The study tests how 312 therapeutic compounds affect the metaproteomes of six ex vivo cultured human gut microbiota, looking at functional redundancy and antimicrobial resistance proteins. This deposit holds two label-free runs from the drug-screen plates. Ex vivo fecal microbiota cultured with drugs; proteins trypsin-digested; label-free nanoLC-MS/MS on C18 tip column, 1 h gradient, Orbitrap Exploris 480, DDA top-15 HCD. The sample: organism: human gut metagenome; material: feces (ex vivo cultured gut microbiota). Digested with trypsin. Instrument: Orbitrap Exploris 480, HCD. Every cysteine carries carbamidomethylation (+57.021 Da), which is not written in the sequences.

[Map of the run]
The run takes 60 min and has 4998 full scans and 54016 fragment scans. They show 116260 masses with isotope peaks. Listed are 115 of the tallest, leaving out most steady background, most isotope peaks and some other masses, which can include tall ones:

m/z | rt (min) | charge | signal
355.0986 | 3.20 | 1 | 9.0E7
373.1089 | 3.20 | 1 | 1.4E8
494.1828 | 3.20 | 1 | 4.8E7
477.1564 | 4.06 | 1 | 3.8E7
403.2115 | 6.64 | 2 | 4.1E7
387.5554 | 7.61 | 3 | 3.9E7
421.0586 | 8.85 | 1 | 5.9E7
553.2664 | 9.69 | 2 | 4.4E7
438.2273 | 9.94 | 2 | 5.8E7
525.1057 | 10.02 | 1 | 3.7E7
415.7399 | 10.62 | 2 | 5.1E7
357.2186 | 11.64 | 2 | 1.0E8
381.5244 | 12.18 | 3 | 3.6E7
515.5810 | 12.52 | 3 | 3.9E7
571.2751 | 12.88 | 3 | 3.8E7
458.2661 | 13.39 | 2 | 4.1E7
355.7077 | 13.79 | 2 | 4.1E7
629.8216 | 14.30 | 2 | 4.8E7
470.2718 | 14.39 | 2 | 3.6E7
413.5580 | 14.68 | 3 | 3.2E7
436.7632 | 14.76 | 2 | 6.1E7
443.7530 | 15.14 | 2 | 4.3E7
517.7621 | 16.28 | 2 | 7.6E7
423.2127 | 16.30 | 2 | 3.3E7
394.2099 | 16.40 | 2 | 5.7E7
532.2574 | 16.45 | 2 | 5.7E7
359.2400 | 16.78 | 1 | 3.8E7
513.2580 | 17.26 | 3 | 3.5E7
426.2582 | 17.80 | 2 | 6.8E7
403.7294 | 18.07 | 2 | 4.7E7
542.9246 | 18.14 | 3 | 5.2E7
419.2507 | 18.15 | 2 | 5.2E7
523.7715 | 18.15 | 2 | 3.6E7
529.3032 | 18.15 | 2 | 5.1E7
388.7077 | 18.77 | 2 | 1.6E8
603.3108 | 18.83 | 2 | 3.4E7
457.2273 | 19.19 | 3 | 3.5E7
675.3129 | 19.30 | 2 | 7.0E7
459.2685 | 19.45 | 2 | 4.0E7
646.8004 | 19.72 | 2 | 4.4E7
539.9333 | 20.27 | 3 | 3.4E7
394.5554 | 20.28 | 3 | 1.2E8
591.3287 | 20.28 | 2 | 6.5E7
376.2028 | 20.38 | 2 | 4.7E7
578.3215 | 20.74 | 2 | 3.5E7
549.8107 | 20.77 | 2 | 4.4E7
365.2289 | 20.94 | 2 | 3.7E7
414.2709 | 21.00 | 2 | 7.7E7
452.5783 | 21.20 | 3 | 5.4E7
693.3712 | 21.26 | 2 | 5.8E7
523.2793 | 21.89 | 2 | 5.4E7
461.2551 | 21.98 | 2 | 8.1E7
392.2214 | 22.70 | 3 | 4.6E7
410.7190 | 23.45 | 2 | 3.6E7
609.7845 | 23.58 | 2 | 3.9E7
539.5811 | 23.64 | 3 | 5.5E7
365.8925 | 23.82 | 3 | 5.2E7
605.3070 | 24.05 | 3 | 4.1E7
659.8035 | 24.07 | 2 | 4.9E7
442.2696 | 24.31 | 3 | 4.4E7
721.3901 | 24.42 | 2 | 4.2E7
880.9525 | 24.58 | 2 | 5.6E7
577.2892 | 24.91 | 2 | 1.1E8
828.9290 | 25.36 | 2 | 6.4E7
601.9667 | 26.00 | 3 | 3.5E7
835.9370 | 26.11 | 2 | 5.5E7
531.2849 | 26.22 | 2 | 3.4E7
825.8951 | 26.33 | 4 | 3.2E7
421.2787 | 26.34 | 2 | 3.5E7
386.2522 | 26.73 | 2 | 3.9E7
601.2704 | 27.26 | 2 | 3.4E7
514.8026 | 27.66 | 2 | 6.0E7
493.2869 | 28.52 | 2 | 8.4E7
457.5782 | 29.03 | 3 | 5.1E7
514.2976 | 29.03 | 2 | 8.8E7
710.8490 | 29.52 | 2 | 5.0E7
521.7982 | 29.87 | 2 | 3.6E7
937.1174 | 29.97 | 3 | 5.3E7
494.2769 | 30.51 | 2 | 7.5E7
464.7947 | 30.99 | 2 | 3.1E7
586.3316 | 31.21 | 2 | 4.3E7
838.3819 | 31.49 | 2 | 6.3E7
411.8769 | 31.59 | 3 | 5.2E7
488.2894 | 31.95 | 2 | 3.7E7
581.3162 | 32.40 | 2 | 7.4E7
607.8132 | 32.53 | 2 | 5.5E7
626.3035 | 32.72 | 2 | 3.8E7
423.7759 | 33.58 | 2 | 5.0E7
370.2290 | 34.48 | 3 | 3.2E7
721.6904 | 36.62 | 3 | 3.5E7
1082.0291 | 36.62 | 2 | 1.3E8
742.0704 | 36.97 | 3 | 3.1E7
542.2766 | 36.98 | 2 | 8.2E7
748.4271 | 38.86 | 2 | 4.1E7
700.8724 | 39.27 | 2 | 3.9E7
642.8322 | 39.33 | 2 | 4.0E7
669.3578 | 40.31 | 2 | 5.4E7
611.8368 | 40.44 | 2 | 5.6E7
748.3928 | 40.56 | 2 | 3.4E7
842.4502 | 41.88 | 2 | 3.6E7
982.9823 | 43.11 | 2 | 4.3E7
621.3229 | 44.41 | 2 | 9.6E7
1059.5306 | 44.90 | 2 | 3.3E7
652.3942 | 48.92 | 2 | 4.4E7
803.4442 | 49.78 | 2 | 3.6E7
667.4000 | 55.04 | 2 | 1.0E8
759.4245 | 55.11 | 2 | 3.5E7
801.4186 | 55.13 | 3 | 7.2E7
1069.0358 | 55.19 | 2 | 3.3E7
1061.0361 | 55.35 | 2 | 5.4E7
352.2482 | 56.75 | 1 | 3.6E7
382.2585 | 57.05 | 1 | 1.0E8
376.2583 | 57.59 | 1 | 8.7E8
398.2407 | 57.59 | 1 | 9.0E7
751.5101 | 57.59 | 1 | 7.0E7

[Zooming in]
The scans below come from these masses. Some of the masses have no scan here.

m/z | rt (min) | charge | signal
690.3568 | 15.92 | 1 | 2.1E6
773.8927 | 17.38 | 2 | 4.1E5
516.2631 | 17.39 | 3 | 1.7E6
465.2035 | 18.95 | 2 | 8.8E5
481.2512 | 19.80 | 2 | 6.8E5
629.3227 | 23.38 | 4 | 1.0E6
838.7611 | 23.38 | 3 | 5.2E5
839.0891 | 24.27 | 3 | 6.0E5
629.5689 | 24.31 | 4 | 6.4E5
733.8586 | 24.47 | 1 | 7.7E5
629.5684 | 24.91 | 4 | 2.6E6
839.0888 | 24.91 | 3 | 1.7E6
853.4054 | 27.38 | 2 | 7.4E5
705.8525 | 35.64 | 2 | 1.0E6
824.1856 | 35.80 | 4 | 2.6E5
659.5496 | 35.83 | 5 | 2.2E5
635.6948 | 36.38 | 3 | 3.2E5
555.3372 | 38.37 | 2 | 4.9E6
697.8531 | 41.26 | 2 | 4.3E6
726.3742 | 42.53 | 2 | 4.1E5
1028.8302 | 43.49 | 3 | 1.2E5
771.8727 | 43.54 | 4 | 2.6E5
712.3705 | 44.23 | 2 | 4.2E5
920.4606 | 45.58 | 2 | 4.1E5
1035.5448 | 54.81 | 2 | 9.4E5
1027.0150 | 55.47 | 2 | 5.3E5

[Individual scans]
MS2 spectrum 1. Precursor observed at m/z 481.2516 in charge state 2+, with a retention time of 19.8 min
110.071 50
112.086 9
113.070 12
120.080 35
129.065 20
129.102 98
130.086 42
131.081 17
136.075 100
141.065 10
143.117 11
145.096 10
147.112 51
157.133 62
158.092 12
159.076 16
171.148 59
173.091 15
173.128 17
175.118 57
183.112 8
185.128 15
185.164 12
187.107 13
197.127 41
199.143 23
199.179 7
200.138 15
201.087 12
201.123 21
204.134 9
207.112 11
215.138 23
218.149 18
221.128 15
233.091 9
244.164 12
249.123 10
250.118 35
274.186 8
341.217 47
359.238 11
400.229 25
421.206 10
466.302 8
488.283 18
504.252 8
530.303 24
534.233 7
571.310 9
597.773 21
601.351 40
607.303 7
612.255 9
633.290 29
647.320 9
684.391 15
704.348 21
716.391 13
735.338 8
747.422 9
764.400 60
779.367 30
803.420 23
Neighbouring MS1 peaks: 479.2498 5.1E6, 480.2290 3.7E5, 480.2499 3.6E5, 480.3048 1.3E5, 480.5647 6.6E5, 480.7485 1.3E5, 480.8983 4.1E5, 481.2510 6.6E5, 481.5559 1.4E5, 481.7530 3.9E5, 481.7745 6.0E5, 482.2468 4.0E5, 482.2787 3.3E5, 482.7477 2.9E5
Peak labels: none
Peptide call: no confident match

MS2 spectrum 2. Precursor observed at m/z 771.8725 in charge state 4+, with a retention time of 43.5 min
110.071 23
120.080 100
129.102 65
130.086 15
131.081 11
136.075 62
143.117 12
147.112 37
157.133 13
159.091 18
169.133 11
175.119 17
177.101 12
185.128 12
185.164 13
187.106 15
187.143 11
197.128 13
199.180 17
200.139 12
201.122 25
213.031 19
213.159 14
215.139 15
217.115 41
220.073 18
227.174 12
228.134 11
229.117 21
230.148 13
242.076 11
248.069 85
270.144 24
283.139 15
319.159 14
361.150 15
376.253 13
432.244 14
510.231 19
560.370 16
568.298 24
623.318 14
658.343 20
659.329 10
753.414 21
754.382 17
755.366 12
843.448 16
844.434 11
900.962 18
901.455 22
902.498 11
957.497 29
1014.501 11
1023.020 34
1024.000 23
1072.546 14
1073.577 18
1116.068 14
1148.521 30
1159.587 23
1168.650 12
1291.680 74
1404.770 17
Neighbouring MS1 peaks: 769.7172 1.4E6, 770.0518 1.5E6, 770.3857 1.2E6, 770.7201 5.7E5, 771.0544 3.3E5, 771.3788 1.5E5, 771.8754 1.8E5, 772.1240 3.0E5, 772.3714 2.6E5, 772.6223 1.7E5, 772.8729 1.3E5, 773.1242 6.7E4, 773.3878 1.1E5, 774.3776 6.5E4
Peak labels: 147.112 = y1 +K; 376.253 = y3 +TK; 560.370 = y5 +AL; 1291.680 = y11; 1404.770 = y12 +L; 843.448 = y15 2+ +GSH; 900.962 = y16 2+ +D; 957.497 = y17 2+ +I; 1023.020 = y18 2+ +M; 1072.546 = y19 2+ +V; 1116.068 = y20 2+ +S; 1159.587 = y21 2+ +S; 248.069 = b2 +SC; 361.150 = b3 +I; 129.102 = y1-H2O; 130.086 = y1-NH3; 1014.501 = y18-NH3 2+; 220.073 = a2; 157.133 = internal AL-CO; 185.128 = internal AL; 187.106 = internal SV; 187.143 = internal LT-CO; 197.128 = internal LT-H2O; 201.122 = internal ID-CO; 215.139 = internal LT; 229.117 = internal ID; 230.148 = internal TK; 110.071 = immonium H; 120.080 = immonium F; 136.075 = immonium Y
Peptide call: SCIDSGFSSVMIDGSHLPYEENVALTKK (99%)

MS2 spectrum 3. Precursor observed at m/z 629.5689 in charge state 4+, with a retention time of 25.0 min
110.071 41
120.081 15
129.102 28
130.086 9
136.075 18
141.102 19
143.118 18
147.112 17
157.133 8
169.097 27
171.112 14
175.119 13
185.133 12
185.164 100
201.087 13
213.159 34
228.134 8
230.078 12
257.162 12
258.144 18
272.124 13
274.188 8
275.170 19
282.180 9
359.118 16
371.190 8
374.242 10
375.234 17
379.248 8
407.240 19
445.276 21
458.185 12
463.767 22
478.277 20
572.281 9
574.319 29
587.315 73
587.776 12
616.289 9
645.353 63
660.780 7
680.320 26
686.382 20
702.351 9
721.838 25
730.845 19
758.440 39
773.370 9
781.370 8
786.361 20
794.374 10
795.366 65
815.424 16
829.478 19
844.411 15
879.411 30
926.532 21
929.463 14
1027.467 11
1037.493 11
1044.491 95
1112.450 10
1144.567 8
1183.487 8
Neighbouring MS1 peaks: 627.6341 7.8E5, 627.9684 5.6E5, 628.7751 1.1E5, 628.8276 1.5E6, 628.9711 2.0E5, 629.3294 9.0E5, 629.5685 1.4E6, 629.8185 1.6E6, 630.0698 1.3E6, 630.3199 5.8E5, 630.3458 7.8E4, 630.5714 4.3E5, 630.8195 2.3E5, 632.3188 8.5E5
Peak labels: 147.112 = y1 +K; 275.170 = y2 +Q; 374.242 = y3 +V; 445.276 = y4 +A; 574.319 = y5 +E; 645.353 = y6 +A; 758.440 = y7 +L; 829.478 = y8 +A; 926.532 = y9 +P; 463.767 = y9 2+; 171.112 = b2 +GI; 407.240 = b4 +VH; 478.277 = b5 +A; 794.374 = b9; 1037.493 = b12 +GSV; 587.776 = b13 2+ +H; 616.289 = b14 2+ +G; 680.320 = b15 2+ +Q; 730.845 = b16 2+ +T; 795.366 = b17 2+ +E; 879.411 = b19 2+ +PA; 129.102 = y1-H2O; 130.086 = y1-NH3; 257.162 = y2-H2O; 258.144 = y2-NH3; 721.838 = b16-H2O 2+; 786.361 = b17-H2O 2+; 143.118 = a2; 141.102 = internal PA-CO; 169.097 = internal PA; 185.164 = internal IV-CO; 201.087 = internal AE; 213.159 = internal IV; 228.134 = internal VQ; 230.078 = internal GN[Deamidated]G; 272.124 = internal AEA; 282.180 = internal PAL; 371.190 = internal AEAV; 110.071 = immonium H
Peptide call: GIVHAGSGN[Deamidated]GSVHGQTEPALAEAVQK (95%)

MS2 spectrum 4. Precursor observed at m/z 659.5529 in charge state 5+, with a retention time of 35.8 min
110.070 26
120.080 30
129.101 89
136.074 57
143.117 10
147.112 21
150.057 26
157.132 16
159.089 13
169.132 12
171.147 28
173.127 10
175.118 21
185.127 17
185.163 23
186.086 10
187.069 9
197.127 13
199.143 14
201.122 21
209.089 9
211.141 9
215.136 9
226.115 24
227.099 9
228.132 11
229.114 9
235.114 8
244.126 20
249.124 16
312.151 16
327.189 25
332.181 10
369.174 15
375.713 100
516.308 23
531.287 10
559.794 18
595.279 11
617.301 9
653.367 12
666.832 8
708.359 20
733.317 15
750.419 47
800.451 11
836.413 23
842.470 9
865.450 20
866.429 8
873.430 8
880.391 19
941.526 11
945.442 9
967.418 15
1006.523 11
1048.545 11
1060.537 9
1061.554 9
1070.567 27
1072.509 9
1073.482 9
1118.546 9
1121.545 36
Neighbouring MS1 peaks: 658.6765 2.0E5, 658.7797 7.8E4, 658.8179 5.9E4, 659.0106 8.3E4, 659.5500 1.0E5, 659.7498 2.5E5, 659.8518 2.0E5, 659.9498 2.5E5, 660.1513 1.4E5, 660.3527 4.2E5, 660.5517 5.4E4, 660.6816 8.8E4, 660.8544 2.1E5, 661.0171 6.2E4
Peak labels: 175.118 = y1 +R; 516.308 = y4 +DIL; 653.367 = y5 +H; 327.189 = y5 2+; 750.419 = y6 +P; 375.713 = y6 2+; 865.450 = y7 +D; 1061.554 = y9 +PV; 531.287 = y9 2+; 559.794 = y10 2+ +G; 617.301 = y11 2+ +D; 244.126 = b2 +DK; 836.413 = y15-H2O 2+; 226.115 = b2-H2O; 227.099 = b2-NH3; 312.151 = internal PVD; 369.174 = internal VDGP; 110.070 = immonium H
Peptide call: DKTVLVHDGQVVQKGEEVVDGPVDPHDILR (90%)

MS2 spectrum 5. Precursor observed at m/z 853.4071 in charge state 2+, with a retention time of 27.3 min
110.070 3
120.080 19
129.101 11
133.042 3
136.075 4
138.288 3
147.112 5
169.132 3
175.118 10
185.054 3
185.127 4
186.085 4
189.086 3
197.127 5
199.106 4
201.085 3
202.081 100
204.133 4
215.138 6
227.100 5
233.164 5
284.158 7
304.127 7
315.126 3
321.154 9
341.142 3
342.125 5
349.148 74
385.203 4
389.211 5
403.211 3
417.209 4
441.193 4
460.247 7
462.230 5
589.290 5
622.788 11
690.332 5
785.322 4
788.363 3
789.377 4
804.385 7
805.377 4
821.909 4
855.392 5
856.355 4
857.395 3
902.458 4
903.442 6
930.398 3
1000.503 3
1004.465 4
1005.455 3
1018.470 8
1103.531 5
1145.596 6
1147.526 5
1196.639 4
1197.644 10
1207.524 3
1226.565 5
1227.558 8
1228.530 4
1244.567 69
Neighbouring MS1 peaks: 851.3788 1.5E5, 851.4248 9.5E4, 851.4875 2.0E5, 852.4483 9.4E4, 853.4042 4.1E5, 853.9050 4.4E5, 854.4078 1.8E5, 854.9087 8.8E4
Peak labels: 147.112 = y1 +K; 204.133 = y2 +G; 389.211 = y4 +GQ; 460.247 = y5 +A; 589.290 = y6 +E; 690.332 = y7 +T; 804.385 = y8 +N; 903.442 = y9 +V; 1018.470 = y10 +D; 1147.526 = y11 +E; 1244.567 = y12 +P; 622.788 = y12 2+; 202.081 = b2 +SN; 349.148 = b3 +F; 462.230 = b4 +I; 129.101 = y1-H2O; 1226.565 = y12-H2O; 185.054 = b2-NH3; 1228.530 = b11-H2O; 321.154 = a3; 186.085 = internal GQ; 199.106 = internal PE-CO; 201.085 = internal EA; 227.100 = internal PE; 342.125 = internal PED; 441.193 = internal PEDV; 120.080 = immonium F; 1227.558 = y12-H2O 13C
Peptide call: SNFIPEDVNTEAGQGK (99%)

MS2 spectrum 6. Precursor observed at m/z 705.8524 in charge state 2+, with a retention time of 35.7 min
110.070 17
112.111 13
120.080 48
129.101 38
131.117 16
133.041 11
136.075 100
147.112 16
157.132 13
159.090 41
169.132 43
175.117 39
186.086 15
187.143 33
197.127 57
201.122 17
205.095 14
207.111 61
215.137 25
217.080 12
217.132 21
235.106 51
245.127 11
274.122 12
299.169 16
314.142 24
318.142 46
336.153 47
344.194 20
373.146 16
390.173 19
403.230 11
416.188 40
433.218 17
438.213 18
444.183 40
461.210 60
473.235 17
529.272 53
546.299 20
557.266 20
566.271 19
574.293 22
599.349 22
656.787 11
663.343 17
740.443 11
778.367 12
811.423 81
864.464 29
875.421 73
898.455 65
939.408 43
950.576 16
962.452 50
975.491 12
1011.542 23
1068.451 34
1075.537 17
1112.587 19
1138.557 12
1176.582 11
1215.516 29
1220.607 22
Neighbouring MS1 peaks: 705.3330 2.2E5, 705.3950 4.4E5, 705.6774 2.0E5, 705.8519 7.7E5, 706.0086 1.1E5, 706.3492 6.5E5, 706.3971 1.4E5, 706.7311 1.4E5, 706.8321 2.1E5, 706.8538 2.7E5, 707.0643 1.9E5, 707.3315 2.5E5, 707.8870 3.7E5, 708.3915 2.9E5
Peak labels: 175.117 = y1 +R; 663.343 = y5; 778.367 = y6 +D; 875.421 = y7 +P; 438.213 = y7 2+; 962.452 = y8 +S; 1075.537 = y9 +L; 1176.582 = y10 +T; 235.106 = b2 +AY; 336.153 = b3 +T; 599.349 = y5-CH4SO; 811.423 = y7-CH4SO; 898.455 = y8-CH4SO; 1011.542 = y9-CH4SO; 529.272 = y9-H2O 2+; 1112.587 = y10-CH4SO; 318.142 = b3-H2O; 207.111 = a2; 136.075 = immonium Y
Peptide call: AYTLSPDVLEM[Oxidation]R (99%)

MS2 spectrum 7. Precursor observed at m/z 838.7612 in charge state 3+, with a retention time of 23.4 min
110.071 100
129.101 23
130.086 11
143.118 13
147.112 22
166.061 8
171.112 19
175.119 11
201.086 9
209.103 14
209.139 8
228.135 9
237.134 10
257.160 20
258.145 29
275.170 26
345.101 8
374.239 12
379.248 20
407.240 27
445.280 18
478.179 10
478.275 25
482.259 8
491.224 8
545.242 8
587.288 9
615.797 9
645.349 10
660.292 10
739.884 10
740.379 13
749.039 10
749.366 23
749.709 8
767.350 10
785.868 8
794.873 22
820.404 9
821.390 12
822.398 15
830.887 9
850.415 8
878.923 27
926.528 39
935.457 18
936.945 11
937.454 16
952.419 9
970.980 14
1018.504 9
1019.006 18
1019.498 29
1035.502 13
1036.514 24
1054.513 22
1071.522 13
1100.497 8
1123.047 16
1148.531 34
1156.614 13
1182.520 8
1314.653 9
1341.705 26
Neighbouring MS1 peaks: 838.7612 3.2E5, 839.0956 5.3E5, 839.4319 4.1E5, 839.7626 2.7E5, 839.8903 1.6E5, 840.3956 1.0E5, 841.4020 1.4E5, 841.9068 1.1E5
Relative to scan 3, the neutral mass is about 0.98 Da lighter. Recurring here: that scan's b4, b5, y1, y2, y3, y4, y6 and y9. Moved by the same mass, divided by the ion's charge: that scan's b12 to 1036.514, b13 2+ to 587.288, b14 2+ to 615.797, b17 2+ to 794.873, b19 2+ to 878.923.
Peak labels: 147.112 = y1 +K; 275.170 = y2 +Q; 374.239 = y3 +V; 445.280 = y4 +A; 645.349 = y6 +AE; 926.528 = y9 +PAL; 1156.614 = y11 +TE; 1341.705 = y13 +GQ; 739.884 = y14 2+ +H; 1019.006 = y21 2+; 1054.513 = y22 2+ +A; 1123.047 = y23 2+ +H; 749.039 = y23 3+; 171.112 = b2 +GI; 407.240 = b4 +VH; 478.275 = b5 +A; 850.415 = b10; 937.454 = b11 +S; 1036.514 = b12 +V; 587.288 = b13 2+ +H; 615.797 = b14 2+ +G; 794.873 = b17 2+ +QTE; 878.923 = b19 2+ +PA; 935.457 = b20 2+ +L; 970.980 = b21 2+ +A; 1035.502 = b22 2+ +E; 129.101 = y1-H2O; 130.086 = y1-NH3; 257.160 = y2-H2O; 258.145 = y2-NH3; 1018.504 = b12-H2O; 1019.498 = b12-NH3; 785.868 = b17-H2O 2+; 143.118 = a2; 201.086 = internal AE; 209.103 = internal HA; 209.139 = internal VH-CO; 228.135 = internal VQ; 237.134 = internal VH; 482.259 = internal PALAE; 110.071 = immonium H
Peptide call: GIVHAGSGNGSVHGQTEPALAEAVQK (99%)

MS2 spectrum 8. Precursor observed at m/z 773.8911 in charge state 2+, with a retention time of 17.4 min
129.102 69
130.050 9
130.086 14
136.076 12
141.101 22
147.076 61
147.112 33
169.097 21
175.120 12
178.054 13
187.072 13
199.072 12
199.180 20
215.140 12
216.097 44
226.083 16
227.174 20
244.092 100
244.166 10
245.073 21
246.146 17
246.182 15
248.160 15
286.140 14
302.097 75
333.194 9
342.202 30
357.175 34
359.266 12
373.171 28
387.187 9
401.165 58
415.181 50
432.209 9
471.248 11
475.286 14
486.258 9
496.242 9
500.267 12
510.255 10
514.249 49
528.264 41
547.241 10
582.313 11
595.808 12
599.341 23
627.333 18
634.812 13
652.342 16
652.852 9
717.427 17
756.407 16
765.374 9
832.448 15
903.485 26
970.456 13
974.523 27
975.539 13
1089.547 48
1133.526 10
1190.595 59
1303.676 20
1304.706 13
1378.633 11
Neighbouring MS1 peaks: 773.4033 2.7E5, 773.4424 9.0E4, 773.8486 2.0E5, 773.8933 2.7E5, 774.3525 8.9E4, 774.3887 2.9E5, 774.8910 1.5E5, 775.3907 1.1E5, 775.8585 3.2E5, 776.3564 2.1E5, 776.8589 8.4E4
Peak labels: 147.112 = y1 +K; 246.182 = y2 +V; 475.286 = y5 +GTA; 717.427 = y7 +NK; 832.448 = y8 +D; 903.485 = y9 +A; 974.523 = y10 +A; 1089.547 = y11 +D; 1190.595 = y12 +T; 595.808 = y12 2+; 1303.676 = y13 +L; 652.342 = y13 2+; 244.092 = b2 +NE; 357.175 = b3 +L; 129.102 = y1-H2O; 130.086 = y1-NH3; 226.083 = b2-H2O; 216.097 = a2; 765.374 = parent-NH3 2+
Peptide call: NELTDAADNKGTAVK (99%)

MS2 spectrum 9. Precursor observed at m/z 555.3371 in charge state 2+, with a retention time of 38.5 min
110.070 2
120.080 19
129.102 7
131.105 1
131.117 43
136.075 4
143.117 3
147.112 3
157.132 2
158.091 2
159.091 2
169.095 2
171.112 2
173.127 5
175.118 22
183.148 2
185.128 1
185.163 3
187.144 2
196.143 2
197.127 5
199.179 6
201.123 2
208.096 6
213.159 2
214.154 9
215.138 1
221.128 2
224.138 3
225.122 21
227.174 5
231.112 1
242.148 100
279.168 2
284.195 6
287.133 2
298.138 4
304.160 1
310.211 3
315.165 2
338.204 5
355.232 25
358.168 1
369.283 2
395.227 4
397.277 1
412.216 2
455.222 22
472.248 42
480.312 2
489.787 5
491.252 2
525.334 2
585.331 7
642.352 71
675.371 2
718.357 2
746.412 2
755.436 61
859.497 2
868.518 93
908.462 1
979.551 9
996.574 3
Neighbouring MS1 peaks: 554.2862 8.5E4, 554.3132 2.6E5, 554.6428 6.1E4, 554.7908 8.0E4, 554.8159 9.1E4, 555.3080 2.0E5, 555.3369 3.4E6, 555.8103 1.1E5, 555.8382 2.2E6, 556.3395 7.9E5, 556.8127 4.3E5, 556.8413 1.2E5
Peak labels: 175.118 = y1 +R; 304.160 = y2 +E; 472.248 = y4 +PA; 585.331 = y5 +I; 642.352 = y6 +G; 755.436 = y7 +L; 868.518 = y8 +L; 996.574 = y9 +Q; 242.148 = b2 +LQ; 355.232 = b3 +L; 525.334 = b5 +LG; 158.091 = y1-NH3; 287.133 = y2-NH3; 358.168 = y3-NH3; 455.222 = y4-NH3; 979.551 = y9-NH3; 489.787 = y9-H2O 2+; 224.138 = b2-H2O; 225.122 = b2-NH3; 338.204 = b3-NH3; 214.154 = a2; 143.117 = internal LG-CO; 169.095 = internal PA; 171.112 = internal LG; 199.179 = internal LL-CO; 227.174 = internal LL; 284.195 = internal LLG; 298.138 = internal PAE; 397.277 = internal LLGI
Peptide call: LQLLGIPAER (99%)

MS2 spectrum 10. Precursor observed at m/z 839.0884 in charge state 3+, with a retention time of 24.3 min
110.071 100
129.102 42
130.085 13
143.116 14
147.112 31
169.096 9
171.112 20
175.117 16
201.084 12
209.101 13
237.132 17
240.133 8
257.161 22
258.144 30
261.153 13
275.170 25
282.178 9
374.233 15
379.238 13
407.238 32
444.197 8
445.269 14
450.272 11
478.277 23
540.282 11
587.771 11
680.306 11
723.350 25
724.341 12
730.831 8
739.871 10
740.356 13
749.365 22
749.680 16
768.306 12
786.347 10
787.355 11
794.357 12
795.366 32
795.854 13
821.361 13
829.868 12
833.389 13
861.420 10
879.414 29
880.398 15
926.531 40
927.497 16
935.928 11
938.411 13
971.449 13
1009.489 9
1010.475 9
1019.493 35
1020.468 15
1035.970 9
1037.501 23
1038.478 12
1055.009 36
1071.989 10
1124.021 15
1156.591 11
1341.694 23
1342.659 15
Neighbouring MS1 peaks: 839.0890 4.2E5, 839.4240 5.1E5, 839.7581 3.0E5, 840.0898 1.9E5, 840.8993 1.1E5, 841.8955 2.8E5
Same neutral mass as scan 3, at another charge. The peaks in common include scan 3's b4, b5, b12, b17 2+, b19 2+, y1, y2 and y9.
Peak labels: 147.112 = y1 +K; 275.170 = y2 +Q; 926.531 = y9; 1341.694 = y13; 1019.493 = y21 2+; 1055.009 = y22 2+ +A; 749.365 = y23 3+ +H; 171.112 = b2 +GI; 407.238 = b4 +VH; 478.277 = b5 +A; 1037.501 = b12; 795.366 = b17 2+; 879.414 = b19 2+ +PA; 129.102 = y1-H2O; 130.085 = y1-NH3; 257.161 = y2-H2O; 258.144 = y2-NH3; 833.389 = b10-H2O; 1020.468 = b12-NH3; 143.116 = a2; 169.096 = internal PA; 201.084 = internal AE; 209.101 = internal HA; 237.132 = internal VH; 282.178 = internal PAL; 110.071 = immonium H
Peptide call: GIVHAGSGN[Deamidated]GSVHGQTEPALAEAVQK (75%)

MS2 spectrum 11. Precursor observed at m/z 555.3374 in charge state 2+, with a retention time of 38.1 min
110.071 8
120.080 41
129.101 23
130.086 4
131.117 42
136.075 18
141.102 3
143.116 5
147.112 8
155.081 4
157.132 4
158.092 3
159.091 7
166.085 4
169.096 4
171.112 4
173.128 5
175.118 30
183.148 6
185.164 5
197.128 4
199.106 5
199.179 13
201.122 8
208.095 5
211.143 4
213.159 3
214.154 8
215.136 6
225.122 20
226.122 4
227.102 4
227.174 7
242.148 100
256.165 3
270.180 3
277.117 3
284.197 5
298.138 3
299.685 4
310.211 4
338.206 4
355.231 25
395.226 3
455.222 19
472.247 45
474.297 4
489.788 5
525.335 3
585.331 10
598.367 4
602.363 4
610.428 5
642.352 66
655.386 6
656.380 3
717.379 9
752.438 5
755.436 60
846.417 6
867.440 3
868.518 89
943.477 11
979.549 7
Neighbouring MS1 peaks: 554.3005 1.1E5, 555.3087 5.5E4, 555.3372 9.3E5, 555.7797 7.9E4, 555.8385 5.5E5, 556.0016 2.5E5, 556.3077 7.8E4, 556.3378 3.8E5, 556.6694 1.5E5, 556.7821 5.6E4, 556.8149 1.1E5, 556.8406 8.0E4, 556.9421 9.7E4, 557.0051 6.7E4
The same precursor as scan 9 and at about the same time. Shared peaks include scan 9's b3, b5, y1, y4, y5, y6, y7 and y8.
Peak labels: 175.118 = y1 +R; 472.247 = y4 +PAE; 585.331 = y5 +I; 642.352 = y6 +G; 755.436 = y7 +L; 868.518 = y8 +L; 242.148 = b2 +LQ; 355.231 = b3 +L; 525.335 = b5 +LG; 158.092 = y1-NH3; 455.222 = y4-NH3; 979.549 = y9-NH3; 489.788 = y9-H2O 2+; 225.122 = b2-NH3; 338.206 = b3-NH3; 214.154 = a2; 141.102 = internal PA-CO; 143.116 = internal LG-CO; 169.096 = internal PA; 171.112 = internal LG; 183.148 = internal IP-CO; 199.179 = internal LL-CO; 211.143 = internal IP; 227.174 = internal LL; 284.197 = internal LLG; 298.138 = internal PAE
Peptide call: LQLLGIPAER (99%)
Probably mixed in: IKLVGVIPEDQSVLR (3+), giving 474.297 = y4; 610.428 = b6; 717.379 = y6; 943.477 = y8

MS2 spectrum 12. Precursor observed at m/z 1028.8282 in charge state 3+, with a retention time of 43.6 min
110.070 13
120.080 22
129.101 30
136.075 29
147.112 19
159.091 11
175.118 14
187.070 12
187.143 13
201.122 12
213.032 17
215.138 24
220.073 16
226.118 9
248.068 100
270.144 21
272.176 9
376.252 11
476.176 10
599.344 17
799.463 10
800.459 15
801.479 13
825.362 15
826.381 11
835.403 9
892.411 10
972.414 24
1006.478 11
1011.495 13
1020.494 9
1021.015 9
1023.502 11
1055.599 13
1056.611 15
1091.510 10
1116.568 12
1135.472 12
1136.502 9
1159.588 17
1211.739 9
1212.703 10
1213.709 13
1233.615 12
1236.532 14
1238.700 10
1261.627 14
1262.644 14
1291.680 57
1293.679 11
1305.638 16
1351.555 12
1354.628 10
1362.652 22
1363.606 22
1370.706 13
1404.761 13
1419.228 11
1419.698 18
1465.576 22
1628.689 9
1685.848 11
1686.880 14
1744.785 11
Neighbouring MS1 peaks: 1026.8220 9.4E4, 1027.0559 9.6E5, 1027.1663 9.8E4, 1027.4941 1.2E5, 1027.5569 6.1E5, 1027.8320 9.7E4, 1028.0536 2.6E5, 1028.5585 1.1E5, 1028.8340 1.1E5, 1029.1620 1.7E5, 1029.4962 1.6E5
The same neutral mass as scan 2, at another charge and at about the same time. The peaks in common include scan 2's b2, y1, y3, y11, y12 and y21 2+.
Peak labels: 147.112 = y1 +K; 376.252 = y3 +TK; 1291.680 = y11; 1404.761 = y12 +L; 1159.588 = y21 2+; 1261.627 = y23 2+ +GF; 1362.652 = y25 2+ +DS; 248.068 = b2 +SC; 476.176 = b4 +ID; 129.101 = y1-H2O; 272.176 = y5-NH3 2+; 220.073 = a2; 110.070 = immonium H; 120.080 = immonium F; 136.075 = immonium Y
Peptide call: SCIDSGFSSVMIDGSHLPYEENVALTKK (90%)

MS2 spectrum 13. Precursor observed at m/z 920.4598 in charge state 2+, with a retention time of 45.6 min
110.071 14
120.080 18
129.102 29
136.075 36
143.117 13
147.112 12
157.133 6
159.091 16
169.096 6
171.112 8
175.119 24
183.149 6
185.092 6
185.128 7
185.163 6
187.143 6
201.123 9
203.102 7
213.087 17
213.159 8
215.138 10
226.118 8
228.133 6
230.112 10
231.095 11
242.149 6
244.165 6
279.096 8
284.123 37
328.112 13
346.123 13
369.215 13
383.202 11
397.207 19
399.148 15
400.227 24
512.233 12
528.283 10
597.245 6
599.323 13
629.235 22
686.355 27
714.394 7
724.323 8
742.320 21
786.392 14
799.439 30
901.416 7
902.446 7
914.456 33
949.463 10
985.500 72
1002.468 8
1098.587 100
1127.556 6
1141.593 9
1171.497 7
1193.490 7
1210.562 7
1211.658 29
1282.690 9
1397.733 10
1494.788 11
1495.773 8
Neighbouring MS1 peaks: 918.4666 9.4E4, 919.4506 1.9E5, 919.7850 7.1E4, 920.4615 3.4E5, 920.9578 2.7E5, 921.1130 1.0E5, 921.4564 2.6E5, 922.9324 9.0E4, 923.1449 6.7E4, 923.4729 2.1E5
Peak labels: 175.119 = y1 +R; 400.227 = y4 +PGA; 528.283 = y6 +GA; 599.323 = y7 +A; 686.355 = y8 +S; 799.439 = y9 +I; 914.456 = y10 +D; 985.500 = y11 +A; 1098.587 = y12 +I; 1211.658 = y13 +I; 1282.690 = y14 +A; 1397.733 = y15 +D; 1494.788 = y16 +P; 231.095 = b2 +TE; 346.123 = b3 +D; 629.235 = b6 +PDA; 742.320 = b7 +I; 383.202 = y4-NH3; 213.087 = b2-H2O; 328.112 = b3-H2O; 724.323 = b7-H2O; 203.102 = a2; 157.133 = internal AI-CO; 169.096 = internal AP; 185.128 = internal AI; 201.123 = internal IS; 226.118 = internal GAP; 284.123 = internal PDA; 397.207 = internal PDAI; 399.148 = internal DPDA
Peptide call: TEDPDAIIADISAGAPGAR (99%)

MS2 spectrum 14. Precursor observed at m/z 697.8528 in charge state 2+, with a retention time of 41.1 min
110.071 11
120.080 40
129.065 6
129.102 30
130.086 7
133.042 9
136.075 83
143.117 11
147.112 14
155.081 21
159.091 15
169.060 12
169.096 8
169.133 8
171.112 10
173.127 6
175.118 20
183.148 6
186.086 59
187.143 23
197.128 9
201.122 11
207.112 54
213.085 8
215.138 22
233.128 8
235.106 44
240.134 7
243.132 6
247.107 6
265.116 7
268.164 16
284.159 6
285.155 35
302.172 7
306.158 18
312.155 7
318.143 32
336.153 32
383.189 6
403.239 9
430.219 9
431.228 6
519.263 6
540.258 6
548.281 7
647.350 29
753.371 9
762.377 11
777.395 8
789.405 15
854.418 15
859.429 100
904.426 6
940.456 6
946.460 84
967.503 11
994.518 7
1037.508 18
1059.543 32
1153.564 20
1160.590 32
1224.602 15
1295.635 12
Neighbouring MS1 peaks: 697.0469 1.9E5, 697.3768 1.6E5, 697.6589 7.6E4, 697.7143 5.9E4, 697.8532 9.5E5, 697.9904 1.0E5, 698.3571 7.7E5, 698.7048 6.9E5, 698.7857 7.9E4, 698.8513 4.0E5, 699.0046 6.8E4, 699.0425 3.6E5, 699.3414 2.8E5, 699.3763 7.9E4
Compared with scan 6, this peptide measures about 16.00 Da lighter. Recurring here: scan 6's b2, b3 and y1. Shifted by that mass, divided by the ion's charge: that scan's y5 to 647.350, y6 to 762.377, y7 to 859.429, y7 2+ to 430.219, y8 to 946.460.
Peak labels: 175.118 = y1 +R; 306.158 = y2 +M; 548.281 = y4 +LE; 647.350 = y5 +V; 762.377 = y6 +D; 859.429 = y7 +P; 430.219 = y7 2+; 946.460 = y8 +S; 1059.543 = y9 +L; 1160.590 = y10 +T; 235.106 = b2 +AY; 336.153 = b3 +T; 318.143 = b3-H2O; 431.228 = b4-H2O; 207.112 = a2; 173.127 = internal LS-CO; 187.143 = internal TL-CO; 197.128 = internal TL-H2O; 201.122 = internal LS; 213.085 = internal PD; 215.138 = internal TL; 243.132 = internal LE; 247.107 = internal YT-H2O; 265.116 = internal YT; 312.155 = internal PDV; 136.075 = immonium Y
Peptide call: AYTLSPDVLEMR (99%)
Probably mixed in: GQVVPGLFAAGEITGGVHGGNR (3+), giving 186.086 = b2; 285.155 = b3; 540.258 = y5; 753.371 = y8; 854.418 = y9; 967.503 = y10; 1153.564 = y12; 1224.602 = y13; 1295.635 = y14

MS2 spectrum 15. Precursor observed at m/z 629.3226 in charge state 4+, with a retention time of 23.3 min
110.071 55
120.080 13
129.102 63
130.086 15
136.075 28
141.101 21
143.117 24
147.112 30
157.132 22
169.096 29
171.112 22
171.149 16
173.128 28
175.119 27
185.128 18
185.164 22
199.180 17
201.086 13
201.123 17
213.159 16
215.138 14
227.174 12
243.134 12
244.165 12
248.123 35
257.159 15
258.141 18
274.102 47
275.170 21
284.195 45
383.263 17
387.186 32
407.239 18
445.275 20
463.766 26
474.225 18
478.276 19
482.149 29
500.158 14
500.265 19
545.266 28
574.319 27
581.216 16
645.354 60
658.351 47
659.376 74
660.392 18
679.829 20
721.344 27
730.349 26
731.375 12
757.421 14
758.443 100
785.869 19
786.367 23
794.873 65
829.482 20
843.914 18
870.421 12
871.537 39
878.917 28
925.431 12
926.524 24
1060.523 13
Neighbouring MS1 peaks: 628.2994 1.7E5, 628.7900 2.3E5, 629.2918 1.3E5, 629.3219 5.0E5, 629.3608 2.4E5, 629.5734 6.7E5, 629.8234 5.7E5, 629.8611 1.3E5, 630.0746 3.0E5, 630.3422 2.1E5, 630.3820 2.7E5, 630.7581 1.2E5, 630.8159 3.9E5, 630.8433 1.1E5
Same neutral mass as scan 7, at another charge and at about the same time. Recurring here: scan 7's b5, b17 2+, b19 2+, y1, y2, y4, y6 and y9.
Peak labels: 147.112 = y1 +K; 275.170 = y2 +Q; 445.275 = y4 +AV; 574.319 = y5 +E; 645.354 = y6 +A; 758.443 = y7 +L; 829.482 = y8 +A; 926.524 = y9 +P; 463.766 = y9 2+; 171.112 = b2 +GI; 407.239 = b4 +VH; 478.276 = b5 +A; 679.829 = b15 2+; 730.349 = b16 2+ +T; 794.873 = b17 2+ +E; 878.917 = b19 2+ +PA; 129.102 = y1-H2O; 130.086 = y1-NH3; 257.159 = y2-H2O; 258.141 = y2-NH3; 731.375 = y14-NH3 2+; 721.344 = b16-H2O 2+; 785.869 = b17-H2O 2+; 786.367 = b17-NH3 2+; 143.117 = a2; 141.101 = internal PA-CO; 157.132 = internal AL-CO; 169.096 = internal PA; 185.128 = internal AL; 185.164 = internal IV-CO; 201.086 = internal AE; 213.159 = internal IV; 110.071 = immonium H
Peptide call: GIVHAGSGNGSVHGQTEPALAEAVQK (99%)

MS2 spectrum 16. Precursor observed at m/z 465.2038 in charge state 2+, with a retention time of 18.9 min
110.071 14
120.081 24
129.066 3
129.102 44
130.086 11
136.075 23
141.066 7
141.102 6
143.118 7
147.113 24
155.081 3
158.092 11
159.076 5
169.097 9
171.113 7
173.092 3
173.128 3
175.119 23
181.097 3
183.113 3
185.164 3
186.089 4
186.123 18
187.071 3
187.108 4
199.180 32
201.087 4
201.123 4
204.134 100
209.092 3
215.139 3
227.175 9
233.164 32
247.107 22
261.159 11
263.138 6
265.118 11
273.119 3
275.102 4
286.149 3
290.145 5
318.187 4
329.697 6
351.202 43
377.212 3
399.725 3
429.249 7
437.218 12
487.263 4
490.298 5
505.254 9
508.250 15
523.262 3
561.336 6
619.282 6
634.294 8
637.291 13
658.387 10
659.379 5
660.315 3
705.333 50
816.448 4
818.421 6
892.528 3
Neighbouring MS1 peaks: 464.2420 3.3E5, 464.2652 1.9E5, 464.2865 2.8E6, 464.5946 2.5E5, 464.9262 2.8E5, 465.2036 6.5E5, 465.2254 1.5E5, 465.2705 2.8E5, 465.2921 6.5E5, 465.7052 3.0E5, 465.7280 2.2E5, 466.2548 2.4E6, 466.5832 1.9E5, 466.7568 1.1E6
Peak labels: 175.119 = y1 +R; 290.145 = y2 +D; 437.218 = y3 +F; 508.250 = y4 +A; 637.291 = y5 +E; 158.092 = y1-NH3; 273.119 = y2-NH3; 619.282 = y5-H2O; 275.102 = b2-H2O; 265.118 = a2; 120.081 = immonium F; 136.075 = immonium Y
Peptide call: EYEAFDR (90%)

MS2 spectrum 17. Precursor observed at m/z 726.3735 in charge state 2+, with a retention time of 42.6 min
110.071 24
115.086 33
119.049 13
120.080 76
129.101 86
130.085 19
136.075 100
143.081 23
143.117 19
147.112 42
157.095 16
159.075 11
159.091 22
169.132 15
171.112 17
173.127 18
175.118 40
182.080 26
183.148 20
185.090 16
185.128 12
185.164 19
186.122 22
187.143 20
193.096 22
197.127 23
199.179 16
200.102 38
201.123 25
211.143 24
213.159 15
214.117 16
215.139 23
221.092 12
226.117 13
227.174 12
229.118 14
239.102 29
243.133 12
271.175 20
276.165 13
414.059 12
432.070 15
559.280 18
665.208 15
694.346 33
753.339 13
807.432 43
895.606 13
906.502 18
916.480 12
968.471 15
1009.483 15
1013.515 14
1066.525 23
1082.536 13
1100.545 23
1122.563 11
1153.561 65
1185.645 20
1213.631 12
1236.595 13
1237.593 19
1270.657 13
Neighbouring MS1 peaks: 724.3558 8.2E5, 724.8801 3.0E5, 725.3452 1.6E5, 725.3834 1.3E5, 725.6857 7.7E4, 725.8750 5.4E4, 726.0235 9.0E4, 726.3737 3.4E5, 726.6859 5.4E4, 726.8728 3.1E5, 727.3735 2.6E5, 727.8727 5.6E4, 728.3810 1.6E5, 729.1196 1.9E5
Peak labels: 175.118 = y1 +R; 694.346 = y6; 807.432 = y7 +I; 906.502 = y8 +V; 1066.525 = y9 +C; 1153.561 = y10 +S; 143.081 = b2 +AA; 200.102 = b3 +G; 115.086 = a2; 120.080 = immonium F
Peptide call: AAGVSCVIAETFAR (90%)

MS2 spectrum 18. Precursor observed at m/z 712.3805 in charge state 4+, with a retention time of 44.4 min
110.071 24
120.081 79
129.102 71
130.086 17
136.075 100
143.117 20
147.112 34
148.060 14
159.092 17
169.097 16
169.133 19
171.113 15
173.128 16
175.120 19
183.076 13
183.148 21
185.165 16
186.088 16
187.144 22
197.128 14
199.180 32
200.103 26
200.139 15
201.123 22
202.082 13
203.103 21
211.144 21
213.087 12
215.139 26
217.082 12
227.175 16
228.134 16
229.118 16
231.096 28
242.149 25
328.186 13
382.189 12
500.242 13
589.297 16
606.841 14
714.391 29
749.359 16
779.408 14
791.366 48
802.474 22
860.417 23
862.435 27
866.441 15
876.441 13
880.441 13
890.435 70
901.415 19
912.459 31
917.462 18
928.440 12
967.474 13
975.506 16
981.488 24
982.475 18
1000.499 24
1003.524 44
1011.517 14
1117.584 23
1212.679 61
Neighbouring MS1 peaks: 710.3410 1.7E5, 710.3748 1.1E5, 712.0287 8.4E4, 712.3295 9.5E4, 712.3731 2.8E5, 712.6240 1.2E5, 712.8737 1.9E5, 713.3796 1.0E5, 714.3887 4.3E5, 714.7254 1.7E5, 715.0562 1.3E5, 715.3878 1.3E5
Peak labels: 147.112 = y1 +K; 1212.679 = y11; 606.841 = y11 2+; 171.113 = b2 +GL; 791.366 = b7; 890.435 = b8 +V; 1003.524 = b9 +L; 129.102 = y1-H2O; 130.086 = y1-NH3; 143.117 = a2; 862.435 = a8; 242.149 = internal ALG; 136.075 = immonium Y
Peptide call: GLREDGYVLINSSETPEALGLEDLKK (90%)

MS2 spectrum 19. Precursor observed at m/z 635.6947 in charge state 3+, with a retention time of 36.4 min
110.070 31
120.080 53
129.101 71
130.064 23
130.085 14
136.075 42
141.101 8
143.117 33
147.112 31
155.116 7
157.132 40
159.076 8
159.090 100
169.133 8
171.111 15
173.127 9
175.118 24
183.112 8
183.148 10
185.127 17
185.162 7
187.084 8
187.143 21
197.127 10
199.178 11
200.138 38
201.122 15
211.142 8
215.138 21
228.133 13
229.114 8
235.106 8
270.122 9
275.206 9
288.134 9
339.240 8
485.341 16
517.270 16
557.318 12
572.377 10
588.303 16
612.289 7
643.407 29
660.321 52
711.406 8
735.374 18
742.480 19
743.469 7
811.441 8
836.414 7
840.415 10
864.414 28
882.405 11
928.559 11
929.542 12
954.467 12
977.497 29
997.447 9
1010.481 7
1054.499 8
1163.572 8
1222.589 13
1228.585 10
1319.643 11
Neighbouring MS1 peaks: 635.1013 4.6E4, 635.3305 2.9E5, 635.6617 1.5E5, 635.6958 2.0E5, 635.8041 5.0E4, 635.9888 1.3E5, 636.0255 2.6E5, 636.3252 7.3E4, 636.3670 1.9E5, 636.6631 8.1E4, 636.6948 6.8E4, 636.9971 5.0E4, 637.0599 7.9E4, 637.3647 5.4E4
Peak labels: 147.112 = y1 +K; 275.206 = y2 +K; 485.341 = y4 +PL; 572.377 = y5 +S; 643.407 = y6 +A; 742.480 = y7 +V; 928.559 = y8 +W; 711.406 = y13 2+; 811.441 = y15 2+ +AE; 171.111 = b2 +GI; 864.414 = b9; 977.497 = b10 +L; 1163.572 = b11 +W; 129.101 = y1-H2O; 130.085 = y1-NH3; 143.117 = a2; 110.070 = immonium H; 159.090 = immonium W
Peptide call: GIIAEHDGALWVASPLKK (99%)

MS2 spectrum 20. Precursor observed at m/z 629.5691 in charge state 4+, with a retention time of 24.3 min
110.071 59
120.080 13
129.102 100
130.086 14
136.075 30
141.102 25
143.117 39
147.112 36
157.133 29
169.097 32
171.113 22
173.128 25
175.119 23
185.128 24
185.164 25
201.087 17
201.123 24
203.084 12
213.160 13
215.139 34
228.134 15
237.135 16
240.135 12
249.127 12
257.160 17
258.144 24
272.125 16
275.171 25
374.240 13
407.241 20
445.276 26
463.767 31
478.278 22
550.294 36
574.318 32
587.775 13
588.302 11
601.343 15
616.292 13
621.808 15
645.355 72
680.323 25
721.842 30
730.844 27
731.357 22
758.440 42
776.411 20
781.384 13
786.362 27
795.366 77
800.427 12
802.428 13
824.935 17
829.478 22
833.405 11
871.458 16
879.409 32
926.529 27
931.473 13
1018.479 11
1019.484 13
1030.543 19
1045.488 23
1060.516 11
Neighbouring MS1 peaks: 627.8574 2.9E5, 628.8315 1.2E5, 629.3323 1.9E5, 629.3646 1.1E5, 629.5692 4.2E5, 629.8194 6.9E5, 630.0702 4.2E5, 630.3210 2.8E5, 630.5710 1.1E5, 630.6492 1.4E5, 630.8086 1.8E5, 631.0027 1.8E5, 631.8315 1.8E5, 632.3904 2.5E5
Same precursor as scan 3. Recurring here: that scan's y3, y4, y5, y6, y7, y8, y9 and y9 2+.
Peak labels: 147.112 = y1 +K; 275.171 = y2 +Q; 374.240 = y3 +V; 445.276 = y4 +A; 574.318 = y5 +E; 645.355 = y6 +A; 758.440 = y7 +L; 829.478 = y8 +A; 926.529 = y9 +P; 463.767 = y9 2+; 1019.484 = y21 2+; 171.113 = b2 +GI; 407.241 = b4 +VH; 478.278 = b5 +A; 587.775 = b13 2+; 616.292 = b14 2+ +G; 680.323 = b15 2+ +Q; 730.844 = b16 2+ +T; 795.366 = b17 2+ +E; 879.409 = b19 2+ +PA; 129.102 = y1-H2O; 130.086 = y1-NH3; 257.160 = y2-H2O; 258.144 = y2-NH3; 721.842 = b16-H2O 2+; 786.362 = b17-H2O 2+; 143.117 = a2; 141.102 = internal PA-CO; 157.133 = internal AL-CO; 169.097 = internal PA; 185.128 = internal AL; 185.164 = internal IV-CO; 201.087 = internal AE; 213.160 = internal IV; 228.134 = internal VQ; 237.135 = internal VH; 272.125 = internal AEA; 110.071 = immonium H
Peptide call: GIVHAGSGN[Deamidated]GSVHGQTEPALAEAVQK (90%)

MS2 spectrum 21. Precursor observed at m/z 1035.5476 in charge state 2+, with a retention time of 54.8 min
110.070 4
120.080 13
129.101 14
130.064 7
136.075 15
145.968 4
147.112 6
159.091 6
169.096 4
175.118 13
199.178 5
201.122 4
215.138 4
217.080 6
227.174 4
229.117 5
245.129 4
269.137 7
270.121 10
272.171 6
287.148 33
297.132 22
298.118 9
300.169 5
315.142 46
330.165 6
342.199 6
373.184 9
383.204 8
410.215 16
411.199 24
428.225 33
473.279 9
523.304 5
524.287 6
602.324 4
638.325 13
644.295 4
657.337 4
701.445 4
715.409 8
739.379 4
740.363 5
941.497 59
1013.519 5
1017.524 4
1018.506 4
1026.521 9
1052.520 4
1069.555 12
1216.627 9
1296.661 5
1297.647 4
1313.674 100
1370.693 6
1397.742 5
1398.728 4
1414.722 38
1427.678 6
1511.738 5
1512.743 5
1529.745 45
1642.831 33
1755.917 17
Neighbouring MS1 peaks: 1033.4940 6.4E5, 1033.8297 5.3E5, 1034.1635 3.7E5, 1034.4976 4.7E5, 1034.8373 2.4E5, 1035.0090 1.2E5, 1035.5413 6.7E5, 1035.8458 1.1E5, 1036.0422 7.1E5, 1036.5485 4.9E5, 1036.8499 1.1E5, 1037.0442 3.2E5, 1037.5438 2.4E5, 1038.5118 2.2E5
Peak labels: 175.118 = y1 +R; 473.279 = y4 +NAI; 602.324 = y5 +E; 715.409 = y6 +L; 941.497 = y8 +PE; 1069.555 = y9 +Q; 1216.627 = y10 +F; 1313.674 = y11 +P; 657.337 = y11 2+; 1414.722 = y12 +T; 1529.745 = y13 +D; 1642.831 = y14 +I; 1755.917 = y15 +I; 315.142 = b2 +QW; 428.225 = b3 +I; 1052.520 = y9-NH3; 1511.738 = y13-H2O; 297.132 = b2-H2O; 298.118 = b2-NH3; 410.215 = b3-H2O; 411.199 = b3-NH3; 523.304 = b4-H2O; 524.287 = b4-NH3; 638.325 = b5-H2O; 740.363 = b6-NH3; 287.148 = a2; 1026.521 = parent-H2O 2+; 199.178 = internal II-CO; 201.122 = internal ID-CO; 217.080 = internal DT; 227.174 = internal II; 229.117 = internal ID; 245.129 = internal PF; 272.171 = internal WI-CO; 300.169 = internal WI; 330.165 = internal IDT; 342.199 = internal IID; 373.184 = internal PFQ; 120.080 = immonium F; 159.091 = immonium W; 1512.743 = y13-H2O 13C
Peptide call: QWIIDTPFQPELENAIR (90%)

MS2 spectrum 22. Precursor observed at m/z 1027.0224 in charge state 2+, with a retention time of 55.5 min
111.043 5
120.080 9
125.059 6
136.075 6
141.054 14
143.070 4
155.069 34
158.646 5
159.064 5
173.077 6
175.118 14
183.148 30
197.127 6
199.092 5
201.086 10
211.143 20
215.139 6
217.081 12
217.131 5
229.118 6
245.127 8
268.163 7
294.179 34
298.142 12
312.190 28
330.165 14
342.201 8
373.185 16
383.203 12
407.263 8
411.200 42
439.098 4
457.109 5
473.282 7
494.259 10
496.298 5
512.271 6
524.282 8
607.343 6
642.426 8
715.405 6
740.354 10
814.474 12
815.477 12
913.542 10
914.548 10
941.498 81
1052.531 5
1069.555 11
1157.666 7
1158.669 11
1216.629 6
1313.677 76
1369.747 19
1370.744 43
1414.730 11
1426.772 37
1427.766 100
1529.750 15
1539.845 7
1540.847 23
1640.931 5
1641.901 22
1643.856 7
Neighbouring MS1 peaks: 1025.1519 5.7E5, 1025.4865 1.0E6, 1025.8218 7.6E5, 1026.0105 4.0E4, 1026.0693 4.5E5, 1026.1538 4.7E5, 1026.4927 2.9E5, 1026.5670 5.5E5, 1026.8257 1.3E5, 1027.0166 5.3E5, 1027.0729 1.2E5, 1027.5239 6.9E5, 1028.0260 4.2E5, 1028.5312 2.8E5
Compared with scan 21, the neutral mass is about 17.05 Da lighter. The peaks in common include that scan's y4, y6, y8, y9, y10, y11, y12 and y13.
Peak labels: 175.118 = y1 +R; 473.282 = y4 +NAI; 715.405 = y6 +LE; 941.498 = y8 +PE; 1069.555 = y9 +Q; 1216.629 = y10 +F; 1313.677 = y11 +P; 1414.730 = y12 +T; 1529.750 = y13 +D; 411.200 = b3 +[Gln->pyro-Glu]-QWI; 524.282 = b4 +I; 740.354 = b6 +DT; 1052.531 = y9-NH3; 383.203 = a3; 330.165 = internal IDT; 342.201 = internal IID; 373.185 = internal PFQ; 120.080 = immonium F
Peptide call: [Gln->pyro-Glu]-QWIIDTPFQPELENAIR (99%)

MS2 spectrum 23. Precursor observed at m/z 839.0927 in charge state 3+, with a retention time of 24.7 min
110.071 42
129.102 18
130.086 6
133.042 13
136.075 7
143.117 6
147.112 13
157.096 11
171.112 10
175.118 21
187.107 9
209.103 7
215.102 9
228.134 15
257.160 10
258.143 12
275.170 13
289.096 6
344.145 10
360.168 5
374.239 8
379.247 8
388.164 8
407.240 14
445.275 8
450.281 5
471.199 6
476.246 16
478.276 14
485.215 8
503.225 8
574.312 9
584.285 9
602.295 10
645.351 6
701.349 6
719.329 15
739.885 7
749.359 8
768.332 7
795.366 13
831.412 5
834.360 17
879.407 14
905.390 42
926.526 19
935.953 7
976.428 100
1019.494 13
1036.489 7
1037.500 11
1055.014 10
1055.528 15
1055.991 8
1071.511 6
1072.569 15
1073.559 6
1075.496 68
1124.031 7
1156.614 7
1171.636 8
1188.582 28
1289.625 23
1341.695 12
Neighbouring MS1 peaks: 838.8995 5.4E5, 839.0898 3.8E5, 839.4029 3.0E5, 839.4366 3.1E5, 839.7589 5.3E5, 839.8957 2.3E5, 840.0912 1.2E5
Same neutral mass as scan 20, at another charge and at about the same time. The peaks in common include that scan's y1, y2, y3, y4, y5, y6, y9 and y21 2+.
Peak labels: 147.112 = y1 +K; 275.170 = y2 +Q; 374.239 = y3 +V; 445.275 = y4 +A; 574.312 = y5 +E; 645.351 = y6 +A; 926.526 = y9 +PAL; 1156.614 = y11 +TE; 1341.695 = y13 +GQ; 739.885 = y14 2+ +H; 1019.494 = y21 2+; 1055.014 = y22 2+ +A; 749.359 = y23 3+ +H; 171.112 = b2 +GI; 407.240 = b4 +VH; 478.276 = b5 +A; 1037.500 = b12; 795.366 = b17 2+; 879.407 = b19 2+ +PA; 935.953 = b20 2+ +L; 1071.511 = b23 2+ +AEA; 129.102 = y1-H2O; 130.086 = y1-NH3; 257.160 = y2-H2O; 258.143 = y2-NH3; 143.117 = a2; 379.247 = a4; 450.281 = a5; 110.071 = immonium H
Peptide call: GIVHAGSGN[Deamidated]GSVHGQTEPALAEAVQK (85%)

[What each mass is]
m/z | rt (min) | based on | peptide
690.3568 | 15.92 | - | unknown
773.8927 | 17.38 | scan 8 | NELTDAADNKGTAVK
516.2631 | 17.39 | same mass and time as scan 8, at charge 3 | NELTDAADNKGTAVK
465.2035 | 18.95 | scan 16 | EYEAFDR
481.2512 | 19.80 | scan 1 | unknown
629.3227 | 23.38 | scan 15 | GIVHAGSGNGSVHGQTEPALAEAVQK
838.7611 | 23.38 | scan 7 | GIVHAGSGNGSVHGQTEPALAEAVQK
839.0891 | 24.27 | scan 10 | GIVHAGSGN[Deamidated]GSVHGQTEPALAEAVQK (uncertain)
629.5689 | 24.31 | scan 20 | GIVHAGSGN[Deamidated]GSVHGQTEPALAEAVQK
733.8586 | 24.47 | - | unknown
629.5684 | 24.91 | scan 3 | GIVHAGSGN[Deamidated]GSVHGQTEPALAEAVQK
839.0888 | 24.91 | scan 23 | GIVHAGSGN[Deamidated]GSVHGQTEPALAEAVQK
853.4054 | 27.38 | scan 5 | SNFIPEDVNTEAGQGK
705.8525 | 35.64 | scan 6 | AYTLSPDVLEM[Oxidation]R
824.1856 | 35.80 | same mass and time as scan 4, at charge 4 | DKTVLVHDGQVVQKGEEVVDGPVDPHDILR
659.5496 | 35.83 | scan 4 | DKTVLVHDGQVVQKGEEVVDGPVDPHDILR
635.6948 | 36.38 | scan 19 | GIIAEHDGALWVASPLKK
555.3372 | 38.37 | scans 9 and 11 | LQLLGIPAER
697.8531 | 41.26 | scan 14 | AYTLSPDVLEMR
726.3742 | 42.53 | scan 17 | AAGVSCVIAETFAR
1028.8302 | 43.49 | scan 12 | SCIDSGFSSVMIDGSHLPYEENVALTKK
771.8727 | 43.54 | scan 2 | SCIDSGFSSVMIDGSHLPYEENVALTKK
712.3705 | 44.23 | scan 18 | GLREDGYVLINSSETPEALGLEDLKK
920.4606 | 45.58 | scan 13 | TEDPDAIIADISAGAPGAR
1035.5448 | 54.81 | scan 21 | QWIIDTPFQPELENAIR
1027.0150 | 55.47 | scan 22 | [Gln->pyro-Glu]-QWIIDTPFQPELENAIR